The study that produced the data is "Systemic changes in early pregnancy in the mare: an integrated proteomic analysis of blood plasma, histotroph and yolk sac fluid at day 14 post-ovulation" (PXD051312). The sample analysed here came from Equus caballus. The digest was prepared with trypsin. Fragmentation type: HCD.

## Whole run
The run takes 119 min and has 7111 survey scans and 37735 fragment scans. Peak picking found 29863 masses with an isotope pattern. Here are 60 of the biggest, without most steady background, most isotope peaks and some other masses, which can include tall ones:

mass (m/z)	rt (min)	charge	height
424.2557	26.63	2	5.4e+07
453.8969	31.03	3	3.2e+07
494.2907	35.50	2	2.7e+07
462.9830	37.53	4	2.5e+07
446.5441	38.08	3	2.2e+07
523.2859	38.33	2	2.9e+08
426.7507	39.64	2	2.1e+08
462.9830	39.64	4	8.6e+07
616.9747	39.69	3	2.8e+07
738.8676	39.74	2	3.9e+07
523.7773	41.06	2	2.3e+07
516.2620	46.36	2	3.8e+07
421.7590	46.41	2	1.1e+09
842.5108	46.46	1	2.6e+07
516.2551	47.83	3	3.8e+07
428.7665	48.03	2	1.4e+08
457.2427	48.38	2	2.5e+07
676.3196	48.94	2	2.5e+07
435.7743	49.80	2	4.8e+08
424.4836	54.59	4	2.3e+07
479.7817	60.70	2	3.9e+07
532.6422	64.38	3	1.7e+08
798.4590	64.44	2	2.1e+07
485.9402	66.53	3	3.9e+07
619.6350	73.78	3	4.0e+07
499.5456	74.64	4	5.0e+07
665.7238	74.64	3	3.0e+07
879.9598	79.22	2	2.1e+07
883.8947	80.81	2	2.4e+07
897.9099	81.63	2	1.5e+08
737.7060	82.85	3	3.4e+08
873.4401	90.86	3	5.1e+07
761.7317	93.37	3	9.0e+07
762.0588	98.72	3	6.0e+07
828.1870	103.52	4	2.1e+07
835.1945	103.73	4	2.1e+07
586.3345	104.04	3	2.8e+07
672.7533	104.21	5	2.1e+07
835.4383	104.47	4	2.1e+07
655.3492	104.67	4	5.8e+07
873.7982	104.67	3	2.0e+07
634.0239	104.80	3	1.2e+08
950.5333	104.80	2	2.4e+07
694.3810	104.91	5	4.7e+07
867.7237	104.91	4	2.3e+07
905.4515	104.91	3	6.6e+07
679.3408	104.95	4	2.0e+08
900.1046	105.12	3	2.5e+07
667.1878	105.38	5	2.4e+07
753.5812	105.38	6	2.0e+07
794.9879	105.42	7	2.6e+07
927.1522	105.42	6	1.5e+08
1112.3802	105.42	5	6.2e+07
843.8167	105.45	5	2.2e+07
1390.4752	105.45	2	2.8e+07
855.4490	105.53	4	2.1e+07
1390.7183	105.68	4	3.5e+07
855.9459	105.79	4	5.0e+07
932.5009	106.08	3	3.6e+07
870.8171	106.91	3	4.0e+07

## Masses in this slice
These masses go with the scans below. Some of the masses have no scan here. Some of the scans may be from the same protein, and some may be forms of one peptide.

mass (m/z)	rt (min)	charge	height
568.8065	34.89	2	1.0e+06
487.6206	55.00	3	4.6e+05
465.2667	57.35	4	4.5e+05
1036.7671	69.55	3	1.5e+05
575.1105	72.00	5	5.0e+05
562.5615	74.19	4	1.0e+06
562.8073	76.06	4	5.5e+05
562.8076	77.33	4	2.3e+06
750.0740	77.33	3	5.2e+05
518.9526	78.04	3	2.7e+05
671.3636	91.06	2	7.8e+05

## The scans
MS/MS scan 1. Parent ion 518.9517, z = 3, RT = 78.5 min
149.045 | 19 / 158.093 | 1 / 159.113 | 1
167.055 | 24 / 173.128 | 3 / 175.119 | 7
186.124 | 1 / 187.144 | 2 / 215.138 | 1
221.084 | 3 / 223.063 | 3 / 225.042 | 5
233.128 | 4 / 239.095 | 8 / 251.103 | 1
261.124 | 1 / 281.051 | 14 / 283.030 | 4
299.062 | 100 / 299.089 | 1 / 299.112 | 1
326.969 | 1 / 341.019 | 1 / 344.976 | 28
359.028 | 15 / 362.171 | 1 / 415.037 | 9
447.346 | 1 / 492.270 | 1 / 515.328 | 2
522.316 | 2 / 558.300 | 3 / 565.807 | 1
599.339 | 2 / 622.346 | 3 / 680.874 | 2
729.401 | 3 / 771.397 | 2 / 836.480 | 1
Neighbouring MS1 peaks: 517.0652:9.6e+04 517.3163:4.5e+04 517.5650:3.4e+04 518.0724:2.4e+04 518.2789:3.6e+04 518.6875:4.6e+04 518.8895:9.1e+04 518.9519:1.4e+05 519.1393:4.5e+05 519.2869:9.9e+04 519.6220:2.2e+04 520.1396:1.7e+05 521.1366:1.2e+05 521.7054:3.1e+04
Fragment assignments:
y1-NH3: 158.093
y1: 175.119
y8(2+): 492.270
y10(2+): 599.339
y11(2+): 680.874
y12(2+): 729.401
Peptide: PPYTIVYFSVRGR
Confidence in the match: very likely
Source protein: Glutathione S-transferase (LOC100053249, F6VSN2)

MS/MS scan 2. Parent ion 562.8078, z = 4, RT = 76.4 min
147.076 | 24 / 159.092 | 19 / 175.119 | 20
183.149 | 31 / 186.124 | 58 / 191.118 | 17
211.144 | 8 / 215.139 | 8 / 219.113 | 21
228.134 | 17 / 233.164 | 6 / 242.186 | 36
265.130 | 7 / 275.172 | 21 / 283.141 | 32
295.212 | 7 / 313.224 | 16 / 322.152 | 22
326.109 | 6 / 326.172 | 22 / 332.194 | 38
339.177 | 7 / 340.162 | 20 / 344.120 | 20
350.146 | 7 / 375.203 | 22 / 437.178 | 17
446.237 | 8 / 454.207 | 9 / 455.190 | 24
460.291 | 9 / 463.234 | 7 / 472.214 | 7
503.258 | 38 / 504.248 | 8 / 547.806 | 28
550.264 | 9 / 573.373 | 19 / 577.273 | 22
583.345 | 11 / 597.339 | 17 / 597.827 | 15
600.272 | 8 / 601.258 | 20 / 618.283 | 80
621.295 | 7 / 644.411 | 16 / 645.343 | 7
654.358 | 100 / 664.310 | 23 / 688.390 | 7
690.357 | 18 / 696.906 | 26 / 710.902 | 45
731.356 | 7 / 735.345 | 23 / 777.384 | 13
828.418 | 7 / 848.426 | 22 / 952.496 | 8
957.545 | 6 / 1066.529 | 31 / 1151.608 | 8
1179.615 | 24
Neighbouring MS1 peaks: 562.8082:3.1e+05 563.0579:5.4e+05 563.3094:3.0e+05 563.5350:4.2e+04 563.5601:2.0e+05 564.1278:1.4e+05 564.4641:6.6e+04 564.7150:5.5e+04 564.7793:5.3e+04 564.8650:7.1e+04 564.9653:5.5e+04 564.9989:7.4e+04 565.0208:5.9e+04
Fragment assignments:
y1: 147.076
LP-CO internal: 183.149
GK internal: 186.124
AF-CO internal: 191.118
LP internal: 211.144
AF internal: 219.113
NL internal: 228.134
b2: 242.186
y2: 275.172
b3-H2O: 295.212
b3: 313.224
PIN(deam) internal: 326.172
y3: 332.194
N(deam)GNG internal: 344.120
y4: 446.237
b4: 460.291
PEHV internal: 463.234
y5: 503.258
b10(2+): 547.806
b5: 573.373
PEHVN internal: 577.273
b11(2+): 597.339
y6-NH3: 601.258
y6: 618.283
b6: 644.411
b12(2+): 654.358
PEHVNL internal: 690.357
b13(2+): 710.902
y8: 828.418
b9: 957.545
Peptide: LKAFLASPEHVNLPIN(deam)GNGKQ
Confidence in the match: very likely
Other candidates: LKAFLASPEHVNLPINGN(deam)GKQ - long shot
Source protein: Glutathione S-transferase (LOC100053249, F6VSN2)

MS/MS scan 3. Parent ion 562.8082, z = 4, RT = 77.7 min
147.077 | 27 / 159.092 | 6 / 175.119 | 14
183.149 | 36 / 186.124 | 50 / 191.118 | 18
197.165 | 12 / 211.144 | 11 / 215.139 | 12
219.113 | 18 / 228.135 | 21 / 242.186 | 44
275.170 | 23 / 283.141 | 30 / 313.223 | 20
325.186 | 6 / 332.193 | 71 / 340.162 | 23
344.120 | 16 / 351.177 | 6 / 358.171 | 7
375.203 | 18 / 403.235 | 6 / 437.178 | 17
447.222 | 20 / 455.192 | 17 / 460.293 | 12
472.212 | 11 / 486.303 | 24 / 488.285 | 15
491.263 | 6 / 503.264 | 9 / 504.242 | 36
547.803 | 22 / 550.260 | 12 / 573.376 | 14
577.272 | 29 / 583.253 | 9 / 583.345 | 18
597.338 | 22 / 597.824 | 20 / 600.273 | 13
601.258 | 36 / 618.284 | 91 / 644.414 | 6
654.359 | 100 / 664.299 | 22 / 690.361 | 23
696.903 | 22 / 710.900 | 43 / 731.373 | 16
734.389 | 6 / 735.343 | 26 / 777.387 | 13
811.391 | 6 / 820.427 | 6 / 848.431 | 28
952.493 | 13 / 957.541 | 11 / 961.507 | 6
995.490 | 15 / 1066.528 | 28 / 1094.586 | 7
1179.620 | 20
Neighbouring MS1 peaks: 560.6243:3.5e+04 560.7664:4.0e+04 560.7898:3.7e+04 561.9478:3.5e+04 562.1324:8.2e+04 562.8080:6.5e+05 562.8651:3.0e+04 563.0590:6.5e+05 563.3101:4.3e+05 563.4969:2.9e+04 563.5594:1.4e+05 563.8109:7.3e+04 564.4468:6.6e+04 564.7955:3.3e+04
Same precursor as scan 2. A modification may sit on another residue here, which would move the fragments between the two sites. The peaks in common include that scan's b10(2+), b11(2+), b12(2+), b13(2+), y1, y2, y3 and y6.
Fragment assignments:
y1: 147.077
LP-CO internal: 183.149
GK internal: 186.124
AF-CO internal: 191.118
LP internal: 211.144
AF internal: 219.113
NL internal: 228.135
b2: 242.186
y2: 275.170
b3: 313.223
NLP internal: 325.186
y3: 332.193
NGN(deam)G internal: 344.120
HVN internal: 351.177
GN(deam)GK internal: 358.171
AFLA internal: 403.235
y4: 447.222
b4: 460.293
y5: 504.242
b10(2+): 547.803
b5: 573.376
PEHVN internal: 577.272
b11(2+): 597.338
y6-NH3: 601.258
y6: 618.284
b6: 644.414
b12(2+): 654.359
PEHVNL internal: 690.361
b13(2+): 710.900
y7: 731.373
y8-NH3: 811.391
b9: 957.541
Peptide: LKAFLASPEHVNLPINGN(deam)GKQ
Confidence in the match: near certain
Source protein: Glutathione S-transferase (LOC100053249, F6VSN2)

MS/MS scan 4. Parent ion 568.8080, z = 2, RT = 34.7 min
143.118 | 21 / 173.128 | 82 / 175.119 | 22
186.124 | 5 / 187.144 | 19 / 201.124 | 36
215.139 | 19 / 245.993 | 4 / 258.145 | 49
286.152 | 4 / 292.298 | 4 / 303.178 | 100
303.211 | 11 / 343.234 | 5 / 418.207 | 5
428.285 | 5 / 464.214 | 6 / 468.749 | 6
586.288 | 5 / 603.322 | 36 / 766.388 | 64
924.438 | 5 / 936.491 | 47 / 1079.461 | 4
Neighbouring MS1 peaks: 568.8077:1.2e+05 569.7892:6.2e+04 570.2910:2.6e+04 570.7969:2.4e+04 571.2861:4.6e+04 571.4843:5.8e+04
Fragment assignments:
a2: 173.128
y1: 175.119
GK internal: 186.124
b2: 201.124
b3: 258.145
y2-NH3: 286.152
y2: 303.178
y3: 418.207
YGKD internal: 464.214
y8(2+): 468.749
y5: 603.322
y6: 766.388
y8: 936.491
Peptide: SLGLYGKDQR
Confidence in the match: near certain
Source protein: Glutathione S-transferase (LOC100053249, F6VSN2)

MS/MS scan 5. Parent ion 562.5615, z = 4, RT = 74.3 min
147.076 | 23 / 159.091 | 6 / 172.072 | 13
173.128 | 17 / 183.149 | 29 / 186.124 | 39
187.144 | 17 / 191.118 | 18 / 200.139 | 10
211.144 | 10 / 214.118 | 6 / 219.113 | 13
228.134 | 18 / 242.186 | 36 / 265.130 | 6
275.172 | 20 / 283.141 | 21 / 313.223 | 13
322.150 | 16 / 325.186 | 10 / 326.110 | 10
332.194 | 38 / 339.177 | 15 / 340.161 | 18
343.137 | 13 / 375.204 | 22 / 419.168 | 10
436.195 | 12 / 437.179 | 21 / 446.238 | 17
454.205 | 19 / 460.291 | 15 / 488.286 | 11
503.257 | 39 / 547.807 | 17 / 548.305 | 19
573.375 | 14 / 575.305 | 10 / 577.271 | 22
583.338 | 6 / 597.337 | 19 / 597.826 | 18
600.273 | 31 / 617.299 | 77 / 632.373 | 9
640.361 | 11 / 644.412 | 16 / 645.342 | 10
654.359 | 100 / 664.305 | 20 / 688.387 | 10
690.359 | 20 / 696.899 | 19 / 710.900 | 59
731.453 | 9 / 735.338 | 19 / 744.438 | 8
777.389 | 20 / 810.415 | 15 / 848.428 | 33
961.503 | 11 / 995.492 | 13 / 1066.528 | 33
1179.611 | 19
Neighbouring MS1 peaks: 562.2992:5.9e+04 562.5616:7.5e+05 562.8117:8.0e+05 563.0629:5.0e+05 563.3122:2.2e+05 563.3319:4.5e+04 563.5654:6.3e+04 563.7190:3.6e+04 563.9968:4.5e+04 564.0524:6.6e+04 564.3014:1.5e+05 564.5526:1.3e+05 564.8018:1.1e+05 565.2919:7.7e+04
Against scan 2, the neutral mass is about 0.99 Da lighter. Recurring here: scan 2's b11(2+), b12(2+), b13(2+), y1, y2, y3, y4 and y5. Moved by the same mass: that scan's y6 to 617.299.
Fragment assignments:
y1: 147.076
NG internal: 172.072
LP-CO internal: 183.149
GK internal: 186.124
AF-CO internal: 191.118
KA internal: 200.139
LP internal: 211.144
VN internal: 214.118
AF internal: 219.113
NL internal: 228.134
b2: 242.186
y2: 275.172
b3: 313.223
NLP internal: 325.186
y3: 332.194
NGNG internal: 343.137
y4: 446.238
b4: 460.291
y5: 503.257
b10(2+): 547.807
b10(2+) 13C: 548.305
b5: 573.375
PEHVN internal: 577.271
b11(2+): 597.337
y6-NH3: 600.273
y6: 617.299
b6: 644.412
b12(2+): 654.359
PEHVNL internal: 690.359
b13(2+): 710.900
y8-NH3: 810.415
Peptide: LKAFLASPEHVNLPINGNGKQ
Confidence in the match: near certain
Source protein: Glutathione S-transferase (LOC100053249, F6VSN2)

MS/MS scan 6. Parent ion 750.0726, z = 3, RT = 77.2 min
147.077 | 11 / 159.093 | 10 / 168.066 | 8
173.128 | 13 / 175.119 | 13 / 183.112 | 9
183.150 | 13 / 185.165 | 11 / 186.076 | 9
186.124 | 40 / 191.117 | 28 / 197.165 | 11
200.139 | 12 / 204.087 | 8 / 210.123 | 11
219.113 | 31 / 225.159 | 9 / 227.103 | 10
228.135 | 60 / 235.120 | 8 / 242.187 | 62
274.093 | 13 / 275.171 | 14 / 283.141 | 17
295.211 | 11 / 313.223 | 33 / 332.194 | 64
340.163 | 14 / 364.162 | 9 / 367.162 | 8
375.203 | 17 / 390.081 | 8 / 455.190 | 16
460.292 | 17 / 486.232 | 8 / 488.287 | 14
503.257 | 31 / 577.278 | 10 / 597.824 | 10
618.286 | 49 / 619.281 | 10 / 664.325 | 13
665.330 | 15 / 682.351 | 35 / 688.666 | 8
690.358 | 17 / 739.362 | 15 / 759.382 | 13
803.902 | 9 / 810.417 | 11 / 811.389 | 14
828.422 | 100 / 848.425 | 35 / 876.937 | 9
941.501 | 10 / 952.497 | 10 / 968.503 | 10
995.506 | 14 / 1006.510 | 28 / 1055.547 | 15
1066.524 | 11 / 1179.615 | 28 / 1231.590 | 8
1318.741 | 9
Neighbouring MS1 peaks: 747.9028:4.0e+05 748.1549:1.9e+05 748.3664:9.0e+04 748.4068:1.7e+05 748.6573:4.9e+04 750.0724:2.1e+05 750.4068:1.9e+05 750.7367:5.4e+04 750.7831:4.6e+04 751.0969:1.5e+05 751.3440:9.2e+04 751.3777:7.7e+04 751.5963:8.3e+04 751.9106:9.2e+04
Same neutral mass as scan 2, at another charge. The peaks in common include scan 2's b3, b4, y1, y2, y3, y5, y6 and y8.
Fragment assignments:
y1: 147.077
GK internal: 186.124
AF-CO internal: 191.117
KA internal: 200.139
AF internal: 219.113
b2-NH3: 225.159
PE internal: 227.103
NL internal: 228.135
b2: 242.187
y2: 275.171
b3-H2O: 295.211
b3: 313.223
y3: 332.194
PEH internal: 364.162
b4: 460.292
y5-NH3: 486.232
y5: 503.257
y6: 618.286
PEHVNL internal: 690.358
y14(2+): 759.382
y8-NH3: 811.389
y8: 828.422
y9: 941.501
y18(2+): 968.503
y19-NH3(2+): 995.506
y10: 1055.547
Peptide: LKAFLASPEHVNLPIN(deam)GNGKQ
Confidence in the match: very likely
Source protein: Glutathione S-transferase (LOC100053249, F6VSN2)

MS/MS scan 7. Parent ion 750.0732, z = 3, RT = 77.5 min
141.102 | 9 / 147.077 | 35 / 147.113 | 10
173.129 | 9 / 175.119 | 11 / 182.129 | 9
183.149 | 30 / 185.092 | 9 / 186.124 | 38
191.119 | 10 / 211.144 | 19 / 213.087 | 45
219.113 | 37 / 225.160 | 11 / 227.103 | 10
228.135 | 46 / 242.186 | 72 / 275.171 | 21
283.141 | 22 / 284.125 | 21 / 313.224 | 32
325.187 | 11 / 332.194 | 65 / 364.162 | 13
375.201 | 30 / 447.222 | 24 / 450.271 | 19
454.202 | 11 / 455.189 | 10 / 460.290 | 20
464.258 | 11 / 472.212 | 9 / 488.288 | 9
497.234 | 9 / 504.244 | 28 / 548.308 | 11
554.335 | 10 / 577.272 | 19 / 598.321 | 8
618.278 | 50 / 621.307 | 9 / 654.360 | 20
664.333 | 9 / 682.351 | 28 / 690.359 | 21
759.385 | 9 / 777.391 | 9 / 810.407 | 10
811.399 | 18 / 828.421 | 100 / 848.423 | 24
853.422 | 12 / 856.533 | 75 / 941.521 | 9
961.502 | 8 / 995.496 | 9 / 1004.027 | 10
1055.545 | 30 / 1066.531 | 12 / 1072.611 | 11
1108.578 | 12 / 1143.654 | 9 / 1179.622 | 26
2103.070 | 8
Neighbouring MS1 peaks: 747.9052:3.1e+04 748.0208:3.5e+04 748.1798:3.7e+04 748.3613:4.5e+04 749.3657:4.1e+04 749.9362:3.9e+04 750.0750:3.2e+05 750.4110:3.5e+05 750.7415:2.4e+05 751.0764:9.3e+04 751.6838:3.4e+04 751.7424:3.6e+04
The same precursor as scan 6 and at about the same time. A modification may sit on another residue here, which would move the fragments between the two sites. The peaks in common include that scan's y1, y2, y3, y6, y8, y9, y10 and y14(2+).
Fragment assignments:
y1: 147.077
LP-CO internal: 183.149
SP internal: 185.092
GK internal: 186.124
AF-CO internal: 191.119
LP internal: 211.144
AF internal: 219.113
b2-NH3: 225.160
PE internal: 227.103
NL internal: 228.135
b2: 242.186
y2: 275.171
b3: 313.224
NLP internal: 325.187
y3: 332.194
PEH internal: 364.162
y4: 447.222
b4: 460.290
PINGN(deam) internal: 497.234
y5: 504.244
PEHVN internal: 577.272
y6: 618.278
b12(2+): 654.360
PEHVNL internal: 690.359
y14(2+): 759.385
y8-NH3: 811.399
y8: 828.421
y9: 941.521
y19-NH3(2+): 995.496
y19(2+): 1004.027
y10: 1055.545
Peptide: LKAFLASPEHVNLPINGN(deam)GKQ
Confidence in the match: near certain
Source protein: Glutathione S-transferase (LOC100053249, F6VSN2)

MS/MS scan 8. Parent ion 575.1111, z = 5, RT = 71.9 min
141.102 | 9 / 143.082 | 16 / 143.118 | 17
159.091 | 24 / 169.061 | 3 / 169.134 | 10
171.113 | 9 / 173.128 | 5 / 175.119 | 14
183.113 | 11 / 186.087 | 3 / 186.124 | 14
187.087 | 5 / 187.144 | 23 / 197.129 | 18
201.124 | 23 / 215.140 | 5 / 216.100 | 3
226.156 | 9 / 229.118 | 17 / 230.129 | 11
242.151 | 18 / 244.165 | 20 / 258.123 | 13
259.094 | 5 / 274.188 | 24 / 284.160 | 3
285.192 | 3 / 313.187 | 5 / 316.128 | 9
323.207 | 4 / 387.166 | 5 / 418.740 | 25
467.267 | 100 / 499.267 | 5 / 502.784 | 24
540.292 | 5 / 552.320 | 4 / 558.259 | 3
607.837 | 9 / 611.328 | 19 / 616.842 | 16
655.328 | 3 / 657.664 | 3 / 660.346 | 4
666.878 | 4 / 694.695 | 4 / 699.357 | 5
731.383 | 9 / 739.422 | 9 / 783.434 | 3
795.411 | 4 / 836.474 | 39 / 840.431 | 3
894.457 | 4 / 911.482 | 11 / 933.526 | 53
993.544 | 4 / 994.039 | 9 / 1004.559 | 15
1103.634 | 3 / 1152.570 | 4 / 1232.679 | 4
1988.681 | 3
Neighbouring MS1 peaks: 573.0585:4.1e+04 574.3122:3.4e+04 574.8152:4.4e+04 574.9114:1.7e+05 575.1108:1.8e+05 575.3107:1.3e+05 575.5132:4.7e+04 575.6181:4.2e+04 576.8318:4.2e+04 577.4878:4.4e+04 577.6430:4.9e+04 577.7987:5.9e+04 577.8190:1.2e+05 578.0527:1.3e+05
Fragment assignments:
b2: 143.082
AV-CO internal: 143.118
immonium W: 159.091
PV-CO internal: 169.134
AV internal: 171.113
SI-CO internal: 173.128
y1: 175.119
SI-H2O internal: 183.113
GK internal: 186.124
PV internal: 197.129
SI internal: 201.124
KP internal: 226.156
EV internal: 229.118
AW-CO internal: 230.129
b3: 242.151
AW internal: 258.123
EE internal: 259.094
y2: 274.188
PVS internal: 284.160
a4: 285.192
b4: 313.187
WE internal: 316.128
PPK internal: 323.207
AWE internal: 387.166
y7(2+): 418.740
y8(2+): 467.267
b5: 499.267
y9(2+): 502.784
y4: 540.292
y10(2+): 552.320
y11-H2O(2+): 607.837
y5: 611.328
y11(2+): 616.842
PVSIEE internal: 655.328
PPKAHE internal: 660.346
y6: 739.422
y14(2+): 795.411
y7: 836.474
y8: 933.526
y18(2+): 993.544
y18(2+) 13C: 994.039
y9: 1004.559
y10: 1103.634
y11: 1232.679
Peptide: AAVAWEAGKPVSIEEVEVAPPKAHEVR at M+2
Confidence in the match: near certain
Source protein: Alcohol dehydrogenase class-3 (ADH5, P19854)

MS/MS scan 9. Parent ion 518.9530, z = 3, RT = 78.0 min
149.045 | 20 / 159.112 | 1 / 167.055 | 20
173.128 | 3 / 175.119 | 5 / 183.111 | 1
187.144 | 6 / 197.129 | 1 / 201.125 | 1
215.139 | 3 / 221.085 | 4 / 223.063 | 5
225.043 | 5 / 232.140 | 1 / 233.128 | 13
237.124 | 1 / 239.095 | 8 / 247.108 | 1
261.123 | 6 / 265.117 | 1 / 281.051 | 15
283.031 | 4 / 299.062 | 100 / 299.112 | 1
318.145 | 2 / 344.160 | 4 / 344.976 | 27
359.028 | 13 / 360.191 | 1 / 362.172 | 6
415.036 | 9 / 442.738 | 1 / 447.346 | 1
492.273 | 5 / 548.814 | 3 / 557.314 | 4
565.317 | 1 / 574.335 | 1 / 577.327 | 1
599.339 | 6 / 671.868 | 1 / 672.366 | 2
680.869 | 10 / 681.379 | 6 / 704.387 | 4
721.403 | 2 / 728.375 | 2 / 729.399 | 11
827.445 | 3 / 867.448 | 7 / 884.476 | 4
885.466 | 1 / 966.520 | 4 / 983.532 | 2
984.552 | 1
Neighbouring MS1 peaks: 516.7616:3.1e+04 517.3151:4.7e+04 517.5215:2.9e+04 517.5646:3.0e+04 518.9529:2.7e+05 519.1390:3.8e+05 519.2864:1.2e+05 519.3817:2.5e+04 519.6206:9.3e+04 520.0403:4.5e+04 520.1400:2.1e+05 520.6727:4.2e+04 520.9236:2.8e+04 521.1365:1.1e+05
The same precursor as scan 1 and at about the same time. Shared peaks include scan 1's y1, y8(2+), y10(2+), y11(2+) and y12(2+).
Fragment assignments:
y1: 175.119
y2: 232.140
y7(2+): 442.738
y8(2+): 492.273
y9(2+): 548.814
y5-NH3: 557.314
y5: 574.335
y10(2+): 599.339
y11-H2O(2+): 671.868
y11-NH3(2+): 672.366
y11(2+): 680.869
y6-NH3: 704.387
y6: 721.403
y12(2+): 729.399
y7-NH3: 867.448
y7: 884.476
y8-NH3: 966.520
y8: 983.532
Peptide: PPYTIVYFSVRGR
Confidence in the match: near certain
Source protein: Glutathione S-transferase (LOC100053249, F6VSN2)

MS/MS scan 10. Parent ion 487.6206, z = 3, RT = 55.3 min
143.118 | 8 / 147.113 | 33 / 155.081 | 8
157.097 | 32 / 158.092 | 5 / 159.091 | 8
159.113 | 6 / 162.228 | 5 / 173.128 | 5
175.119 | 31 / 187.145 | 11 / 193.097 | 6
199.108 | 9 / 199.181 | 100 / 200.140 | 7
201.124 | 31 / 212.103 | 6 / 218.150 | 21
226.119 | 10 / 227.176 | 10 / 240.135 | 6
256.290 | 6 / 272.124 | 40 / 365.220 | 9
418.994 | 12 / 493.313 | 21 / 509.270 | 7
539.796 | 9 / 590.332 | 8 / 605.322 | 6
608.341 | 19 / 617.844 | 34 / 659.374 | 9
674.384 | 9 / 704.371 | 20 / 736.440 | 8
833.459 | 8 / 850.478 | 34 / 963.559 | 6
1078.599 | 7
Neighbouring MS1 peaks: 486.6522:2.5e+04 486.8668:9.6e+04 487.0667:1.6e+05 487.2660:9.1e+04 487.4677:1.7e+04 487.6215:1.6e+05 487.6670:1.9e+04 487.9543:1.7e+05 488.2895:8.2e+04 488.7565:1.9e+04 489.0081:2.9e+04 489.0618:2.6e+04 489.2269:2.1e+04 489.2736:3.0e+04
Fragment assignments:
y1: 147.113
GV internal: 157.097
a2: 199.181
y2-H2O: 200.140
y2-NH3: 201.124
y2: 218.150
b2: 227.176
GVD internal: 272.124
y3: 365.220
y4: 493.313
y9(2+): 539.796
y5-H2O: 590.332
y5: 608.341
y11(2+): 617.844
y12(2+): 674.384
y6: 736.440
y7-NH3: 833.459
y7: 850.478
y8: 963.559
y9: 1078.599
Peptide: IIGVDINKDKFAK
Confidence in the match: near certain
Source protein: Alcohol dehydrogenase class-3 (ADH5, P19854) (or a close relative)

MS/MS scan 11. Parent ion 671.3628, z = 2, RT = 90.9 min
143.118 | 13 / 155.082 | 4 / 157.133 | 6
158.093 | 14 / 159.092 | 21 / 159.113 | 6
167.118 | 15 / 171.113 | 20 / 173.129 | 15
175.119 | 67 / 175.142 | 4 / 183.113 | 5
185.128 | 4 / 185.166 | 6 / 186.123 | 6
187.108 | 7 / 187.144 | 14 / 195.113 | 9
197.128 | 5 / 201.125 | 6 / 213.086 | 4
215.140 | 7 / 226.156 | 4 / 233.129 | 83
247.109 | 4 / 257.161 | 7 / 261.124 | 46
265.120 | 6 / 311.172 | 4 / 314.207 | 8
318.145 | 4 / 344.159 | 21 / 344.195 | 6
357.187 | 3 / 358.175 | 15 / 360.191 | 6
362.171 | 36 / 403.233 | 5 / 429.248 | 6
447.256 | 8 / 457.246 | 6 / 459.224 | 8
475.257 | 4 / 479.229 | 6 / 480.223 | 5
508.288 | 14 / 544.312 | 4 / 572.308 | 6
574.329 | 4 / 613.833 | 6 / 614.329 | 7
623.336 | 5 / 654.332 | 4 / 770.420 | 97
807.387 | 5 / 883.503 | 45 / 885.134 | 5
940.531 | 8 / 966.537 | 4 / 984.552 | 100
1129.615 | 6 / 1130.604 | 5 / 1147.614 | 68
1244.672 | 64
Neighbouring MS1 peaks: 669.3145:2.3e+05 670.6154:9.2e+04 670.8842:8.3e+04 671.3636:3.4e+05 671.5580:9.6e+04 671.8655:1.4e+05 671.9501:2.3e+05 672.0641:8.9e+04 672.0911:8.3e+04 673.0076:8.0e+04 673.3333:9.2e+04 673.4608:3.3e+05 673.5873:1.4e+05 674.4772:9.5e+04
Against scan 9, this peptide measures about 213.13 Da lighter. The peaks in common include scan 9's y1. Moved by the same mass: scan 9's y6 to 508.288 (y4 here), y8 to 770.420 (y6 here).
Fragment assignments:
y1-NH3: 158.093
SV-CO internal: 159.113
a2: 167.118
y1: 175.119
SV internal: 187.108
TI-CO internal: 187.144
b2: 195.113
TI-H2O internal: 197.128
TI internal: 215.140
PY-CO internal: 233.129
YT-H2O internal: 247.109
y2-NH3: 257.161
PY internal: 261.124
YT internal: 265.120
TIV internal: 314.207
PYT-H2O internal: 344.159
y3-NH3: 344.195
b3: 358.175
PYT internal: 362.171
b4: 459.224
PYTI internal: 475.257
y4: 508.288
a5: 544.312
b5: 572.308
y10-H2O(2+): 613.833
y10-NH3(2+): 614.329
y6: 770.420
y7: 883.503
y8-H2O: 966.537
y8: 984.552
y9-H2O: 1129.615
y9: 1147.614
y10: 1244.672
Peptide: PPYTIVYFSVR
Confidence in the match: near certain
Source protein: Glutathione S-transferase (LOC100053249, F6VSN2)

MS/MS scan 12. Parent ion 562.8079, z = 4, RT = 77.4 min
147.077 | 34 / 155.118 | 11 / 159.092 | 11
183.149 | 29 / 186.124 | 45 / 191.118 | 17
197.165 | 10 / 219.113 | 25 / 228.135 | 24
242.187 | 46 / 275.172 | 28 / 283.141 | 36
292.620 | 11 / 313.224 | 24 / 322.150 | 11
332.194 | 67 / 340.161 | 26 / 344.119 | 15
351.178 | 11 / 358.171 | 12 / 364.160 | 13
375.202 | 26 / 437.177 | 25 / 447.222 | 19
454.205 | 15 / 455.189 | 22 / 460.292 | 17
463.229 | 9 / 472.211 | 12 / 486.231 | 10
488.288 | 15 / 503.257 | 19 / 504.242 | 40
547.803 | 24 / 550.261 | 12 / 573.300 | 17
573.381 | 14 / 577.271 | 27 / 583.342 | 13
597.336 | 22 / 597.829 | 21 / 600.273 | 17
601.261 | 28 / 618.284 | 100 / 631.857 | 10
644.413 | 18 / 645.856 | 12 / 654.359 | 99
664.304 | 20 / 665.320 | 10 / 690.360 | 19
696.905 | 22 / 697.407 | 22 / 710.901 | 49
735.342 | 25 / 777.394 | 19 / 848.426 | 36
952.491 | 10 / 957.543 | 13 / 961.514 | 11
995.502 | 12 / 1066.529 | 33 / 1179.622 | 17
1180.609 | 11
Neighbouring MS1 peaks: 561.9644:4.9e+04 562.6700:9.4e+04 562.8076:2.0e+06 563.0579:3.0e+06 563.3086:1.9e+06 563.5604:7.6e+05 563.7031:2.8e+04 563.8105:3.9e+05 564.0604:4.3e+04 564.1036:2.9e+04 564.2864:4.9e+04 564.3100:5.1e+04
Same precursor as scan 2. A modification may sit on another residue here, which would move the fragments between the two sites. Recurring here: scan 2's b10(2+), b11(2+), b12(2+), b13(2+), y1, y2, y3 and y6.
Fragment assignments:
y1: 147.077
GK internal: 186.124
AF-CO internal: 191.118
AF internal: 219.113
NL internal: 228.135
b2: 242.187
y2: 275.172
b3: 313.224
y3: 332.194
NGN(deam)G internal: 344.119
HVN internal: 351.178
GN(deam)GK internal: 358.171
PEH internal: 364.160
y4: 447.222
b4: 460.292
PEHV internal: 463.229
y5: 504.242
b10(2+): 547.803
b5: 573.381
PEHVN internal: 577.271
b11(2+): 597.336
y6-NH3: 601.261
y6: 618.284
b6: 644.413
b12(2+): 654.359
PEHVNL internal: 690.360
b13(2+): 710.901
b9: 957.543
y19-NH3(2+): 995.502
Peptide: LKAFLASPEHVNLPINGN(deam)GKQ
Confidence in the match: likely
Other candidates: LKAFLASPEHVNLPIN(deam)GNGKQ - long shot
Source protein: Glutathione S-transferase (LOC100053249, F6VSN2)

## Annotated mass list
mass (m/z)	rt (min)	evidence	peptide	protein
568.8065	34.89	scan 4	SLGLYGKDQR	Glutathione S-transferase (F6VSN2)
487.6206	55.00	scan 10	IIGVDINKDKFAK	ADH5 (or a close relative)
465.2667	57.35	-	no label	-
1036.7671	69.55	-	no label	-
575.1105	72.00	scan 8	AAVAWEAGKPVSIEEVEVAPPKAHEVR at M+2	ADH5
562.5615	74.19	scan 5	LKAFLASPEHVNLPINGNGKQ	Glutathione S-transferase (F6VSN2)
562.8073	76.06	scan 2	LKAFLASPEHVNLPIN(deam)GNGKQ (site uncertain)	Glutathione S-transferase (F6VSN2)
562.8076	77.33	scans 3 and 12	LKAFLASPEHVNLPINGN(deam)GKQ	Glutathione S-transferase (F6VSN2)
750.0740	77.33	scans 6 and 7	LKAFLASPEHVNLPINGN(deam)GKQ	Glutathione S-transferase (F6VSN2)
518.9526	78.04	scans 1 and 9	PPYTIVYFSVRGR	Glutathione S-transferase (F6VSN2)
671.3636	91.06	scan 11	PPYTIVYFSVR	Glutathione S-transferase (F6VSN2)

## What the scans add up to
- Scans 1, 2, 3, 4, 5, 6, 7, 9, 11 and 12: 4 peptides of Glutathione S-transferase (LOC100053249, F6VSN2). These scans cover residues 12-24, 86-95 and 200-220 of its 220 residues.
- Scans 8 and 10: 2 peptides of Alcohol dehydrogenase class-3 (ADH5, P19854). These scans cover residues 10-36 and 219-231 of its 374 residues. 1 of the peptides could also come from a close relative.